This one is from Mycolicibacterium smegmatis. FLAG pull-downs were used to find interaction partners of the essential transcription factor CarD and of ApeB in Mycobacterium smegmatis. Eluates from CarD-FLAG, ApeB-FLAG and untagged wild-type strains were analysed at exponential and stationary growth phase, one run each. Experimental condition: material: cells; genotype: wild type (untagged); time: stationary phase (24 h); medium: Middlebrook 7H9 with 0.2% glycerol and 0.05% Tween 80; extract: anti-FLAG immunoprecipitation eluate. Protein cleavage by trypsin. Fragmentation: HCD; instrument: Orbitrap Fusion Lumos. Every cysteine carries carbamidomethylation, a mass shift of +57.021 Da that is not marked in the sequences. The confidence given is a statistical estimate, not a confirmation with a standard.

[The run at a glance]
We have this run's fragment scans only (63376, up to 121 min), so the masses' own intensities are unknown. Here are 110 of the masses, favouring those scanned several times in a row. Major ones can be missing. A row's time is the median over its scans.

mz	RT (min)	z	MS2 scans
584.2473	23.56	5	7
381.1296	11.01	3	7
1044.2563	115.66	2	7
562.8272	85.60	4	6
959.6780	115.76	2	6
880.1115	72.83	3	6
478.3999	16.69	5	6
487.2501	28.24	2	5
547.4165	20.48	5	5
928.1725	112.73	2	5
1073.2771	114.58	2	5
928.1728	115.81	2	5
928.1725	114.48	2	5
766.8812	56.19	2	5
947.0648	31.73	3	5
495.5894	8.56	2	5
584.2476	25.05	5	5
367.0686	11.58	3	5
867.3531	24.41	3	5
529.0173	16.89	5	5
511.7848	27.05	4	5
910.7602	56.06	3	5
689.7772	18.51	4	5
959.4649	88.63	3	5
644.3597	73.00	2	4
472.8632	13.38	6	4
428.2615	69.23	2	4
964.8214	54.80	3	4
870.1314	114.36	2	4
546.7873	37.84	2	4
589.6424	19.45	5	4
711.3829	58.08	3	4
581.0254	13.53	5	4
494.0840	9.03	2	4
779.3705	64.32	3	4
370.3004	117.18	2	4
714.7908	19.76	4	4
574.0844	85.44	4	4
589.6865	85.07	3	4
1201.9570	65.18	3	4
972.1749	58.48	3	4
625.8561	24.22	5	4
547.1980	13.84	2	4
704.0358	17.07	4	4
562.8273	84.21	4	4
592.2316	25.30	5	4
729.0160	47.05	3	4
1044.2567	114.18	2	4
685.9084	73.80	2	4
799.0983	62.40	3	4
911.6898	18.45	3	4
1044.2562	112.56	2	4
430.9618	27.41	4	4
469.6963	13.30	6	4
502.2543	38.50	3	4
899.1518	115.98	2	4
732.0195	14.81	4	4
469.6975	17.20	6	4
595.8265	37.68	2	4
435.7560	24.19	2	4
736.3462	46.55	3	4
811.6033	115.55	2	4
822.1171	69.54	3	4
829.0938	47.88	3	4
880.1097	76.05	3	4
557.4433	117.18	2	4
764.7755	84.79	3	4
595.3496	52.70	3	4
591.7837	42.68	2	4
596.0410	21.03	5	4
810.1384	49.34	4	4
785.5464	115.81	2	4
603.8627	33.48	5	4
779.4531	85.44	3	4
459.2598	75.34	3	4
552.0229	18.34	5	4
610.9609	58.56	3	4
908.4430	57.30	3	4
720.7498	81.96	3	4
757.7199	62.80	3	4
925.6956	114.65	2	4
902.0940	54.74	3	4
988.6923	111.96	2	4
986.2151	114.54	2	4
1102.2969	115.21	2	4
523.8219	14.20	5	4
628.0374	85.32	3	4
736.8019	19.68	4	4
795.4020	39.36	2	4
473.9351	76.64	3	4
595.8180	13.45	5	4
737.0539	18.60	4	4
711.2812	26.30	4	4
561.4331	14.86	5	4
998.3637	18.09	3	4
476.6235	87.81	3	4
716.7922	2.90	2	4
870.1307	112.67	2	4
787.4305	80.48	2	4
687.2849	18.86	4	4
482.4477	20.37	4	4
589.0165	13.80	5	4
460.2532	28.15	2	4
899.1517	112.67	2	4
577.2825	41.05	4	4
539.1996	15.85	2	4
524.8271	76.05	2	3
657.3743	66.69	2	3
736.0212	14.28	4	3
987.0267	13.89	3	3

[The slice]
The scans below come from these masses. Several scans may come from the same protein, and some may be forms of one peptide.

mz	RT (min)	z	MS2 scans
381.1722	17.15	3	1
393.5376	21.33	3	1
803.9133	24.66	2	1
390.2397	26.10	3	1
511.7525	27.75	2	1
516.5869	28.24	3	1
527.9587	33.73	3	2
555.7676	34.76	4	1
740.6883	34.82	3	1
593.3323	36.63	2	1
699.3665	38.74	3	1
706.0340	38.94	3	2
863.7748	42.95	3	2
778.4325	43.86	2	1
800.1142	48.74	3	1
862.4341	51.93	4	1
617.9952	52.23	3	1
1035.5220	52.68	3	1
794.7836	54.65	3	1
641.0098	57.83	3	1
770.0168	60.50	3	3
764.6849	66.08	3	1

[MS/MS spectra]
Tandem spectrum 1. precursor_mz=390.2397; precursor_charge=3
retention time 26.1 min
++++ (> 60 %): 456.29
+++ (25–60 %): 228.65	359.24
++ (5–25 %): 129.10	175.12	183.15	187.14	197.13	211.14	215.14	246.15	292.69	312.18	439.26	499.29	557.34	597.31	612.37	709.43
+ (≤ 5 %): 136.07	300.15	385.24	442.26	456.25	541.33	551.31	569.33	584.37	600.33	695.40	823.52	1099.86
Suggested sequence: AKELGLTPLAR
Certainty: 99%
Other candidates: none found
From: Beta-ketoadipyl CoA thiolase (MSMEG_5273, A0R2Y1)
Marked peaks: y4 456.29, y4^2+ 228.65, y3 359.24, y1 175.12, y2 246.15, internal-PL-CO 183.15, b6 612.37, internal-LT 215.14, internal-LT-CO 187.14, internal-PL 211.14, y7-H2O 709.43, b5 499.29, y4-NH3 439.26, internal-LT-H2O 197.13, y5 557.34, b4 442.26, internal-ELG 300.15, internal-LGLT 385.24, b7-H2O 695.40

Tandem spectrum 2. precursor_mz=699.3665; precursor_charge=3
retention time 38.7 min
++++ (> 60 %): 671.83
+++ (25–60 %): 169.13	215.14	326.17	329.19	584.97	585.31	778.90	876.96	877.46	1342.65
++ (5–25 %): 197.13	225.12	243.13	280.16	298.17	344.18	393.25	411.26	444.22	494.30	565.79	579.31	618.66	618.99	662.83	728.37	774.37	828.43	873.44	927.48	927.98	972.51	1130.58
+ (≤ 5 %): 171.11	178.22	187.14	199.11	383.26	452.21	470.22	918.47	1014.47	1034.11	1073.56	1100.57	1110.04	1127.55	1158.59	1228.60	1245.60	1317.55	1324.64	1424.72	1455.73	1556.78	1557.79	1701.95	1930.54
Suggested sequence: EITPVTLPDGTVVSKDDGPR
Certainty: 99%
Other candidates: none found
From: Beta-ketoadipyl CoA thiolase (MSMEG_5273, A0R2Y1)
Marked peaks: y13^2+ 671.83, y15^2+ 778.90, y17^2+ iso1 877.46, y17^2+ 876.96, y13 1342.65, a2 215.14, y17^3+ iso1 585.31, y3 329.19, y17^3+ 584.97, b3-H2O 326.17, internal-PV-CO 169.13, internal-TPV 298.17, y14^2+ 728.37, internal-PV 197.13, b2 243.13, y8 873.44, internal-TPV-H2O 280.16, y7 774.37, y18^3+ iso1 618.99, y16^2+ 828.43, y18^2+ iso1 927.98, y11^2+ 565.79, y4 444.22, y18^3+ 618.66, b2-H2O 225.12, internal-ITPV 411.26, y18^2+ 927.48, b3 344.18, y13-H2O^2+ 662.83, y11 1130.58, y9 972.51, y12 1245.60, internal-TP 199.11, internal-TP-CO 171.11, y18-H2O^2+ 918.47, y13-H2O 1324.64, internal-PDGTV 470.22, y10 1073.56, y15 iso1 1557.79, y15 1556.78, y14 1455.73

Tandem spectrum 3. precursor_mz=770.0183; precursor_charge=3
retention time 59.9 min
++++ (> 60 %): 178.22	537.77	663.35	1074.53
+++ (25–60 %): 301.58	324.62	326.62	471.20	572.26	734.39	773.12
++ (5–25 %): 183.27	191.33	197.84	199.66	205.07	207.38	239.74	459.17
Suggested sequence: DIDDLIM[Oxidation]GCGQPGGEAGFNIGR
Certainty: 60%
Other candidates: none found
From: Beta-ketoadipyl CoA thiolase (MSMEG_5273, A0R2Y1), if the peptide is right
Marked peaks: y11 1074.53, y11^2+ 537.77, y6 663.35, y7 734.39, b5 572.26, b4 459.17

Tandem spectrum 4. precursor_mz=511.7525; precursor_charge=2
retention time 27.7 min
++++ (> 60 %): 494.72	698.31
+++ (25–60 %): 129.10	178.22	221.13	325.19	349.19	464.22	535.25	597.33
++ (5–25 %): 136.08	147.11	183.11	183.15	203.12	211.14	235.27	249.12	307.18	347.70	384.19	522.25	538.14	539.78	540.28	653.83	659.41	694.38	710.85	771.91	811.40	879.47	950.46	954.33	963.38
Suggested sequence: NPLYADAMK
Certainty: 99%
Other candidates: none found
From: Beta-ketoadipyl CoA thiolase (MSMEG_5273, A0R2Y1)
Marked peaks: y6 698.31, y1-H2O 129.10, y5 535.25, y3 349.19, y4 464.22, b3 325.19, y1 147.11, y7 811.40, imm Y 136.08, b3-H2O 307.18

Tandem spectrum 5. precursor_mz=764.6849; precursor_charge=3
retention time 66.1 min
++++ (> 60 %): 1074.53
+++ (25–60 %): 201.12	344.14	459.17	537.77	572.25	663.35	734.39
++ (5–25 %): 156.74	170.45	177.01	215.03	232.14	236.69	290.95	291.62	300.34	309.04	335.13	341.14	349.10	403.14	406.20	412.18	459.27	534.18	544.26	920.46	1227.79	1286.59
Suggested sequence: DIDDLIMGCGQPGGEAGFNIGR
Certainty: 90%
Other candidates: none found
From: Beta-ketoadipyl CoA thiolase (MSMEG_5273, A0R2Y1)
Marked peaks: y11 1074.53, y6 663.35, y7 734.39, y11^2+ 537.77, b4 459.17, b5 572.25, b3 344.14, a2 201.12, a5 544.26, internal-MGC 349.10, y9 920.46, internal-GCGQ 403.14, y4 459.27, internal-PGGE 341.14, y2 232.14, internal-PGGEA 412.18

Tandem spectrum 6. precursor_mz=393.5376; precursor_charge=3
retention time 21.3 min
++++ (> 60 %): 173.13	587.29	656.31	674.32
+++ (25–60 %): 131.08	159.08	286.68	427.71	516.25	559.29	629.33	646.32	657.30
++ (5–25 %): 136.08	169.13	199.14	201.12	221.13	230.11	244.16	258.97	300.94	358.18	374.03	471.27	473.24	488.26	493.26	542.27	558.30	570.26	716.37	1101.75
Suggested sequence: NPLYADAMKR
Certainty: 80%
Other candidates: none found
From: Beta-ketoadipyl CoA thiolase (MSMEG_5273, A0R2Y1), if the peptide is right
Marked peaks: b6 674.32, b6-H2O 656.31, b5 559.29, y7^2+ 427.71, b4 488.26, imm Y 136.08, b5-NH3 542.27

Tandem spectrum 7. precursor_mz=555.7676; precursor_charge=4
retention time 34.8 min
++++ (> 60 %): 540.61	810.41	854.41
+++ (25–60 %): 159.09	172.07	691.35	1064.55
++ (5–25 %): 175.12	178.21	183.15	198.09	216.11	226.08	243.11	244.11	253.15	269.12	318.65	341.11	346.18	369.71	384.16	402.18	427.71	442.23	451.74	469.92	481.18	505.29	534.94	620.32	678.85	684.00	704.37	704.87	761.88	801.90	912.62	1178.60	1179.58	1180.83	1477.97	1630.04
Suggested sequence: GNADGWPDTKNPLYADAMKR
Certainty: 99%
Other candidates: none found
From: Beta-ketoadipyl CoA thiolase (MSMEG_5273, A0R2Y1)
Marked peaks: y14^2+ 810.41, y7 854.41, y14^3+ 540.61, y6 691.35, b2 172.07, imm W 159.09, y9 1064.55, y5 620.32, y4 505.29, y12^2+ iso1 704.87, internal-GW-CO 216.11, y12^2+ 704.37, y12^3+ 469.92, internal-PDTK 442.23, y14-NH3^2+ 801.90, b4-NH3 341.11, y7^2+ 427.71, internal-GW 244.11, y13^2+ 761.88, y10 1178.60, b3-NH3 226.08, y4^2+ 253.15, y1 175.12, b3 243.11, y6^2+ 346.18

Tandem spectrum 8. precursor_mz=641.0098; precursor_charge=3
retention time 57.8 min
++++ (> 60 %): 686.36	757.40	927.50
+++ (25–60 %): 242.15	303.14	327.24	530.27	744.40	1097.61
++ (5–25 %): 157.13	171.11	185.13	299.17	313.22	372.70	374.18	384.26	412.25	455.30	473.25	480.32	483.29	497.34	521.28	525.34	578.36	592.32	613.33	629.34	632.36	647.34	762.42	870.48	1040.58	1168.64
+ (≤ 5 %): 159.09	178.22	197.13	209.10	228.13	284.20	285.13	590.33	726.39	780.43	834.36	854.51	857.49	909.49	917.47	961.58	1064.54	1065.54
Suggested sequence: AVAVQLGYDFLPGTTVNR
Certainty: 90%
Other candidates: none found
From: Beta-ketoadipyl CoA thiolase (MSMEG_5273, A0R2Y1)
Marked peaks: y7 744.40, b3 242.15, y7^2+ 372.70, internal-AVQL 412.25, y6-H2O 629.34, internal-AVQ 299.17, y6 647.34, b2 171.11, b9 917.47, y7-H2O 726.39, y5 590.33, b10 iso1 1065.54, b10 1064.54, y8 857.49

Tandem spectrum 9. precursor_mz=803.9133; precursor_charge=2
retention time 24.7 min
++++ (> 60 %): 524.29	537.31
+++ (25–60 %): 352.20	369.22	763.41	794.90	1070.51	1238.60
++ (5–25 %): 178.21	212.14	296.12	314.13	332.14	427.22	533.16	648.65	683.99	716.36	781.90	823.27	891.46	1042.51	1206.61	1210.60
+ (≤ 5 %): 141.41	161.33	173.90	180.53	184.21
Suggested sequence: [Acetyl]-STTLDRQPEPAPPR
Certainty: 90%
Other candidates: none found
From: Aerobic C4-dicarboxylate transport protein (MSMEG_5302, A0R310)
Marked peaks: y9^2+ 524.29, y5 537.31, b9 1070.51, precursor-H2O^2+ 794.90, b11 1238.60, y3-NH3 352.20, y7 763.41, y3 369.22, y8 891.46, a11 1210.60, b3-H2O 314.13, b6 716.36, a9 1042.51, b4-H2O 427.22, b3 332.14

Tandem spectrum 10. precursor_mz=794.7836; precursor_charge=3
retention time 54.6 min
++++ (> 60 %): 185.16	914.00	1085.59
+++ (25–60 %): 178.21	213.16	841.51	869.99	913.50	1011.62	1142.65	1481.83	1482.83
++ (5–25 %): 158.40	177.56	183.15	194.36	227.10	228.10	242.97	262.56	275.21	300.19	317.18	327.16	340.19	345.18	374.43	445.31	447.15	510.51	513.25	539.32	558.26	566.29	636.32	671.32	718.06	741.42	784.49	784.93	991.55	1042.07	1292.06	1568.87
Suggested sequence: IVSTGVSGLSPEIMGLGPIEAVKK
Certainty: 99%
Other candidates: none found
From: Beta-ketoadipyl CoA thiolase (MSMEG_5273, A0R2Y1)
Marked peaks: a2 185.16, y22^2+ 1085.59, y18^2+ iso1 914.00, y8 841.51, b2 213.16, y18^2+ 913.50, y10 1011.62, y14 iso1 1482.83, y14 1481.83, y11 1142.65, y17^2+ 869.99, y14^2+ 741.42, y20^2+ 991.55, y21^2+ 1042.07, y15 1568.87, y4 445.31, y15^2+ 784.93, internal-PE 227.10, y7 784.49, y2 275.21, internal-VSTG 345.18, b3 300.19, b6-H2O 539.32, internal-PEI 340.19

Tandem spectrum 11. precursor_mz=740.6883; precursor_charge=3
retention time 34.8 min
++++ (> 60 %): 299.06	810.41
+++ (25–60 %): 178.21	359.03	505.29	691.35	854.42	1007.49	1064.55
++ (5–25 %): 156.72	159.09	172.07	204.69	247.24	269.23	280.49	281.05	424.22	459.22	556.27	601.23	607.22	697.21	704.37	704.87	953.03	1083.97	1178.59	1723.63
Same neutral mass as scan 7, in a different charge state and at about the same time. Shared peaks include scan 7's b2, y4, y6, y7, y9, y10, y12^2+ and y14^2+.
Suggested sequence: GNADGWPDTKNPLYADAMKR
Certainty: 90%
Other candidates: none found
From: Beta-ketoadipyl CoA thiolase (MSMEG_5273, A0R2Y1)
Marked peaks: y14^2+ 810.41, y9 1064.55, y7 854.42, y6 691.35, y4 505.29, y12^2+ iso1 704.87, y12^2+ 704.37, y10 1178.59, b6 601.23, internal-PDTKN 556.27, b2 172.07, imm W 159.09, internal-DTKN 459.22

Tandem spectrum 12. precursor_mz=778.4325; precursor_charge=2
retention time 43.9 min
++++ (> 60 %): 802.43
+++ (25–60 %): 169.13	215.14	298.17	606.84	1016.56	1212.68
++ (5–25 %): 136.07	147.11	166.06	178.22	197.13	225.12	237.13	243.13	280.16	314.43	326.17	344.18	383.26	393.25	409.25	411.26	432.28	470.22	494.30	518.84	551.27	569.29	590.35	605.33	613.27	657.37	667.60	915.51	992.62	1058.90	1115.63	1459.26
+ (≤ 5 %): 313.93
Against scan 2, the neutral mass is about 540.23 Da lighter. The peaks in common include scan 2's b2 and b3. Moved by the same mass: that scan's y9 to 432.28 (y4 here), y11 to 590.35 (y6 here), y13 to 802.43 (y8 here), y14 to 915.51 (y9 here), y15 to 1016.56 (y10 here).
Suggested sequence: EITPVTLPDGTVVSK
Certainty: 99%
Other candidates: none found
From: Beta-ketoadipyl CoA thiolase (MSMEG_5273, A0R2Y1)
Marked peaks: y8 802.43, y12^2+ 606.84, y10 1016.56, internal-PV-CO 169.13, a2 215.14, y12 1212.68, internal-TPV 298.17, y9 915.51, y13^2+ 657.37, internal-TPV-H2O 280.16, b3-H2O 326.17, internal-PV 197.13, b2 243.13, y11 1115.63, internal-ITPV 411.26, y1 147.11, y6 590.35, b2-H2O 225.12, b3 344.18, y4 432.28, internal-PDGTV 470.22, internal-PDGTVV 569.29

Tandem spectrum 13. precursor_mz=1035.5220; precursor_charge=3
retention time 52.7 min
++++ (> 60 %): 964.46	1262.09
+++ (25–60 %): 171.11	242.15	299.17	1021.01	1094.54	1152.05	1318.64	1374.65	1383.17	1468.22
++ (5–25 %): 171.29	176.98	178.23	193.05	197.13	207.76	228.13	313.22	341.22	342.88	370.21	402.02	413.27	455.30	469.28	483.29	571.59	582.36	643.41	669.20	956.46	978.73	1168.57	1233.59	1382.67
Relative to scan 8, the neutral mass is about 1183.54 Da heavier. Shared peaks include that scan's b2 and b3. Shifted by that mass, divided by the ion's charge: that scan's y7^2+ to 964.46 (y17^2+ here).
Suggested sequence: AVAVQLGYDFLPGTTVNRYCSSSLQTTR
Certainty: 90%
Other candidates: none found
From: Beta-ketoadipyl CoA thiolase (MSMEG_5273, A0R2Y1)
Marked peaks: y22^2+ 1262.09, y17^2+ 964.46, y19^2+ 1094.54, b3 242.15, y24^2+ iso1 1383.17, y23^2+ 1318.64, y20^2+ 1152.05, b2 171.11, internal-AVQ 299.17, y18^2+ 1021.01, y21^2+ 1233.59, y24^2+ 1382.67, b4 341.22, a4 313.22, internal-VQ 228.13, b6 582.36, b5 469.28

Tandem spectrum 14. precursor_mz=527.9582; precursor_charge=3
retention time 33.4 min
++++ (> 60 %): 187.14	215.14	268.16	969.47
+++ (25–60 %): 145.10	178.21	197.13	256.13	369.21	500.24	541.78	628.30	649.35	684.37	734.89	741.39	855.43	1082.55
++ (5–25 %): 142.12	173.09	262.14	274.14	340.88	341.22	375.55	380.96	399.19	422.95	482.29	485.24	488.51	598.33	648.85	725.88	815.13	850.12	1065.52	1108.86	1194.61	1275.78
Suggested sequence: ITATLLNNLQTHDK
Certainty: 99%
Other candidates: none found
From: Beta-ketoadipyl CoA thiolase (MSMEG_5273, A0R2Y1)
Marked peaks: a2 187.14, y8 969.47, b2 215.14, b3-H2O 268.16, y9 1082.55, y12^2+ 684.37, y13^2+ 734.89, y6 741.39, y5 628.30, y7 855.43, y9^2+ 541.78, y4 500.24, b2-H2O 197.13, b4-H2O 369.21, internal-TA-CO 145.10, y11^2+ iso1 649.35, internal-TAT-H2O 256.13, internal-TA 173.09, y13-H2O^2+ 725.88, y3 399.19, y11^2+ 648.85, internal-TAT 274.14, y2 262.14, y8^2+ 485.24, y10^2+ 598.33, internal-LLN 341.22, y9-NH3 1065.52, b5-H2O 482.29

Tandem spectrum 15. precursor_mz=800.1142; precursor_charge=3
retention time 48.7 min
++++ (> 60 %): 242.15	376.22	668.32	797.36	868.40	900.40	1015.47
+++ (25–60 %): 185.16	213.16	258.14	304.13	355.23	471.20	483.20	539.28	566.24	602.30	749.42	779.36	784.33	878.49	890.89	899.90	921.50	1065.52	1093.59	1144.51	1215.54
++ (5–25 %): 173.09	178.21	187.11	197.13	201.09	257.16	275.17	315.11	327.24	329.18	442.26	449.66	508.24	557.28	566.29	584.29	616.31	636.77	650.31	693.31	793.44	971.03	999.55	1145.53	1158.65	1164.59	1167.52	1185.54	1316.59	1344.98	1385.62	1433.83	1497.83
Relative to scan 10, the neutral mass is about 15.99 Da heavier. Shared peaks include that scan's b2. Moved by the same mass, divided by the ion's charge: scan 10's y11 to 1158.65, y14 to 1497.83, y14^2+ to 749.42, y18^2+ to 921.50, y20^2+ to 999.55.
Suggested sequence: IVSTGVSGLSPEIM[Oxidation]GLGPIEAVKK
Certainty: 90%
Other candidates: none found
From: Beta-ketoadipyl CoA thiolase (MSMEG_5273, A0R2Y1)
Marked peaks: a2 185.16, y22^2+ 1093.59, y14^2+ 749.42, y18^2+ 921.50, b2 213.16, y20^2+ 999.55, y11 1158.65, y19^2+ 971.03, y14-CH4SO 1433.83, y14 1497.83
Likely interfering peptide: GALLSCPCGPATAEFAEEYTQK, 3+, precursor 800.70. Ions: b3 242.15, y2 275.17, b4 355.23, y3 376.22, b5 442.26, y4 539.28, b6 602.30, y5 668.32, y6 797.36, y7 868.40, y8 1015.47, y9 1144.51, b12 1185.54, y10 1215.54, y11 1316.59, b14 1385.62

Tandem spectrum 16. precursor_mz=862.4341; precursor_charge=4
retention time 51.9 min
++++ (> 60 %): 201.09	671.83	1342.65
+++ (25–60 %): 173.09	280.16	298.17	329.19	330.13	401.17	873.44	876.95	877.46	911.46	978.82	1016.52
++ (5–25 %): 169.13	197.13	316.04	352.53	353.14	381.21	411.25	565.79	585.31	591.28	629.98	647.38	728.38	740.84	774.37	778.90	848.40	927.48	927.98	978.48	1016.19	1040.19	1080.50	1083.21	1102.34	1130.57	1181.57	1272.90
Compared with scan 2, the neutral mass is about 1350.63 Da heavier. The peaks in common include scan 2's y11, y11^2+, y13, y13^2+, y14^2+, y15^2+, y17^2+ and y18^2+.
Suggested sequence: AEEAINSGFFEREITPVTLPDGTVVSKDDGPR
Certainty: 90%
Other candidates: none found
From: Beta-ketoadipyl CoA thiolase (MSMEG_5273, A0R2Y1)
Marked peaks: y13^2+ 671.83, y13 1342.65, b2 201.09, b4 401.17, y27^3+ iso1 978.82, y3 329.19, y17^2+ iso1 877.46, y28^3+ iso1 1016.52, y17^2+ 876.95, a2 173.09, b3 330.13, y25^3+ 911.46, internal-TPV-H2O 280.16, y8 873.44, internal-TPV 298.17, y11 1130.57, y18^2+ iso1 927.98, y27^3+ 978.48, y15^2+ 778.90, y14^2+ 728.38, y28^3+ 1016.19, internal-PV-CO 169.13, y18^2+ 927.48, y11^2+ 565.79, y7 774.37, internal-PV 197.13, b13^2+ 740.84

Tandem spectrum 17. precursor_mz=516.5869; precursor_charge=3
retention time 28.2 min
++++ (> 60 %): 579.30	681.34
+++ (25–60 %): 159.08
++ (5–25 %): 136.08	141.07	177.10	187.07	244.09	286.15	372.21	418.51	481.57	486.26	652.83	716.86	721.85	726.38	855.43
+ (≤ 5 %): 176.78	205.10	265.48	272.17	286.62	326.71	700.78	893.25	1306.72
Suggested sequence: DAGFGEVEVSERPR
Certainty: 99%
Other candidates: none found
From: Methyltransferase type 11 (MSMEI_2569, I7G0E7)
Marked peaks: y12^2+ 681.34, y10^2+ 579.30, a2 159.08, b3 244.09, y11^2+ 652.83, b2 187.07, y8^2+ 486.26, internal-GF-CO 177.10, y6-NH3 726.38, y13^2+ 716.86, y6^2+ 372.21, y7-NH3 855.43, y2 272.17, internal-GF 205.10

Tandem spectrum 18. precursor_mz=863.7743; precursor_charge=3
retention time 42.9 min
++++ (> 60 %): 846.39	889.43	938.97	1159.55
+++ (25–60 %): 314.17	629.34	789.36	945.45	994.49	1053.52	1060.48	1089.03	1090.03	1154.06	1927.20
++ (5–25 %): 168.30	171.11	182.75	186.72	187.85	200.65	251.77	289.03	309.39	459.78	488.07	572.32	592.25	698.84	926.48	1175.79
Suggested sequence: VAIEATQVGPIDHVVDVGCGPGTAAR
Certainty: 90%
Other candidates: none found
From: Methyltransferase type 11 (MSMEI_2569, I7G0E7)
Marked peaks: y18^2+ 889.43, y19^2+ 938.97, y9 846.39, y12 1159.55, y10 945.45, y20-NH3^2+ 994.49, y21^2+ 1053.52, y7 629.34, y22^2+ 1089.03, y11 1060.48, internal-AIE 314.17, y8 789.36, b2 171.11, y6 572.32

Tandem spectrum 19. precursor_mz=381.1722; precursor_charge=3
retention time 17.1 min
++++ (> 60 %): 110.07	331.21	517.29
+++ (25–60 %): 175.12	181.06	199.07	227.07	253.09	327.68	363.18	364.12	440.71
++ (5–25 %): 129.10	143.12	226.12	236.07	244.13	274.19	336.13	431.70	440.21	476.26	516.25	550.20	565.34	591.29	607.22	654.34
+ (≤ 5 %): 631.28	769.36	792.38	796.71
Suggested sequence: EDQDHWGVR
Certainty: 99%
Other candidates: none found
From: Beta-ketoadipyl CoA thiolase (MSMEG_5273, A0R2Y1)
Marked peaks: y4 517.29, y3 331.21, imm H 110.07, y1 175.12, y7-NH3^2+ 440.71, internal-DH 253.09, y5^2+ 327.68, b2-H2O 227.07, y2 274.19, y5 654.34, y7-H2O^2+ 440.21, y6 769.36

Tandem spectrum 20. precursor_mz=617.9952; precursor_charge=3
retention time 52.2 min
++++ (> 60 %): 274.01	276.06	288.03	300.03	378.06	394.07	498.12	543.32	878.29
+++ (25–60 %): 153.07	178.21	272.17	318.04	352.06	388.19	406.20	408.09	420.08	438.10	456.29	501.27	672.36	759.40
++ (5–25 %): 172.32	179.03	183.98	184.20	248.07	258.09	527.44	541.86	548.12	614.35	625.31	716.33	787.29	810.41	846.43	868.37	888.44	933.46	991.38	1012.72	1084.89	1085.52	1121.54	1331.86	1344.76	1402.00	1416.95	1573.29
Suggested sequence: EYLLIVSTSSSESALPR
Certainty: 99%
Other candidates: none found
From: Aerobic C4-dicarboxylate transport protein (MSMEG_5302, A0R310)
Marked peaks: y5 543.32, y2 272.17, b3-H2O 388.19, y7 759.40, b4-H2O 501.27, y4 456.29, b3 406.20, y6 672.36, y9 933.46, b5-H2O 614.35, y8 846.43, y11 1121.54

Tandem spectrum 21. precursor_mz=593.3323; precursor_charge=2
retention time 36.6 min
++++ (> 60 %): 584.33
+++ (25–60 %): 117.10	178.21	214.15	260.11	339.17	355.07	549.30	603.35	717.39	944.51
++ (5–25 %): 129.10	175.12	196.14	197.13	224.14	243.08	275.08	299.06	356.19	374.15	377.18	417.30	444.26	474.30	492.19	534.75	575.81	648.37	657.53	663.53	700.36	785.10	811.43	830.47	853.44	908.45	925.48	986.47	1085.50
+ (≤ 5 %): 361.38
Suggested sequence: QLNLNESVLR
Certainty: 99%
Other candidates: none found
From: Small ribosomal subunit protein bS6 (rpsF, A0R7F9)
Marked peaks: precursor-H2O^2+ 584.33, y8 944.51, b3-NH3 339.17, y6 717.39, a2 214.15, y5 603.35, y7 830.47, y4 474.30, y1 175.12, b2-H2O 224.14, y6-NH3 700.36, b3 356.19

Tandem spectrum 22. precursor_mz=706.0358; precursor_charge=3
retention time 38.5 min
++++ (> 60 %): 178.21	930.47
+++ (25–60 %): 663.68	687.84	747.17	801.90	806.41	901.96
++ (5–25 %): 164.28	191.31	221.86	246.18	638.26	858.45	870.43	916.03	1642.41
Suggested sequence: AGKGSLVEMRPDDLAAQMVK
Certainty: 90%
Other candidates: none found
From: Beta-ketoadipyl CoA thiolase (MSMEG_5273, A0R2Y1)
Marked peaks: y17^2+ 930.47, y16^2+ 901.96, y14^2+ 801.90, y12^2+ 687.84, b16^2+ 806.41, b17^2+ 870.43, y15^2+ 858.45, y2 246.18

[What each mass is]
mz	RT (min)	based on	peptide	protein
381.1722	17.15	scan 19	EDQDHWGVR	Beta-ketoadipyl CoA thiolase (A0R2Y1)
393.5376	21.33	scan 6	NPLYADAMKR (uncertain)	Beta-ketoadipyl CoA thiolase (A0R2Y1), if the peptide is right
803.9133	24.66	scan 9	[Acetyl]-STTLDRQPEPAPPR	Aerobic C4-dicarboxylate transport protein (A0R310)
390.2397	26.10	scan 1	AKELGLTPLAR	Beta-ketoadipyl CoA thiolase (A0R2Y1)
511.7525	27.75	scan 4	NPLYADAMK	Beta-ketoadipyl CoA thiolase (A0R2Y1)
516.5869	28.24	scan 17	DAGFGEVEVSERPR	Methyltransferase type 11 (I7G0E7)
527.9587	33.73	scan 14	ITATLLNNLQTHDK	Beta-ketoadipyl CoA thiolase (A0R2Y1)
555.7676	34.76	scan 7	GNADGWPDTKNPLYADAMKR	Beta-ketoadipyl CoA thiolase (A0R2Y1)
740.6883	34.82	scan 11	GNADGWPDTKNPLYADAMKR	Beta-ketoadipyl CoA thiolase (A0R2Y1)
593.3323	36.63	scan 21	QLNLNESVLR	rpsF
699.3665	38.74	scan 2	EITPVTLPDGTVVSKDDGPR	Beta-ketoadipyl CoA thiolase (A0R2Y1)
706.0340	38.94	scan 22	AGKGSLVEMRPDDLAAQMVK	Beta-ketoadipyl CoA thiolase (A0R2Y1)
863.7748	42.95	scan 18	VAIEATQVGPIDHVVDVGCGPGTAAR	Methyltransferase type 11 (I7G0E7)
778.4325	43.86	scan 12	EITPVTLPDGTVVSK	Beta-ketoadipyl CoA thiolase (A0R2Y1)
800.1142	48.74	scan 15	IVSTGVSGLSPEIM[Oxidation]GLGPIEAVKK	Beta-ketoadipyl CoA thiolase (A0R2Y1)
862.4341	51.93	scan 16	AEEAINSGFFEREITPVTLPDGTVVSKDDGPR	Beta-ketoadipyl CoA thiolase (A0R2Y1)
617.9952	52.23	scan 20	EYLLIVSTSSSESALPR	Aerobic C4-dicarboxylate transport protein (A0R310)
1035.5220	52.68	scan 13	AVAVQLGYDFLPGTTVNRYCSSSLQTTR	Beta-ketoadipyl CoA thiolase (A0R2Y1)
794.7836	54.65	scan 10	IVSTGVSGLSPEIMGLGPIEAVKK	Beta-ketoadipyl CoA thiolase (A0R2Y1)
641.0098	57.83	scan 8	AVAVQLGYDFLPGTTVNR	Beta-ketoadipyl CoA thiolase (A0R2Y1)
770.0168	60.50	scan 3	DIDDLIM[Oxidation]GCGQPGGEAGFNIGR (uncertain)	Beta-ketoadipyl CoA thiolase (A0R2Y1), if the peptide is right
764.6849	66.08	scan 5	DIDDLIMGCGQPGGEAGFNIGR	Beta-ketoadipyl CoA thiolase (A0R2Y1)

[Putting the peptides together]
- Scans 1, 2, 4, 5, 7, 8, 10, 11, 12, 13, 14, 15, 16, 19 and 22: 13 peptides of Beta-ketoadipyl CoA thiolase (MSMEG_5273, A0R2Y1). These scans cover residues 17-36, 49-98, 126-145, 188-196, 201-232, 276-310 and 369-382 of its 405 residues. Scans 3 and 6 may belong here too.
- Scans 9 and 20: 2 peptides of Aerobic C4-dicarboxylate transport protein (MSMEG_5302, A0R310). These scans cover residues 2-15 and 273-289 of its 457 residues.
- Scans 17 and 18: 2 peptides of Methyltransferase type 11 (MSMEI_2569, I7G0E7). These scans cover residues 39-64 and 180-193 of its 206 residues.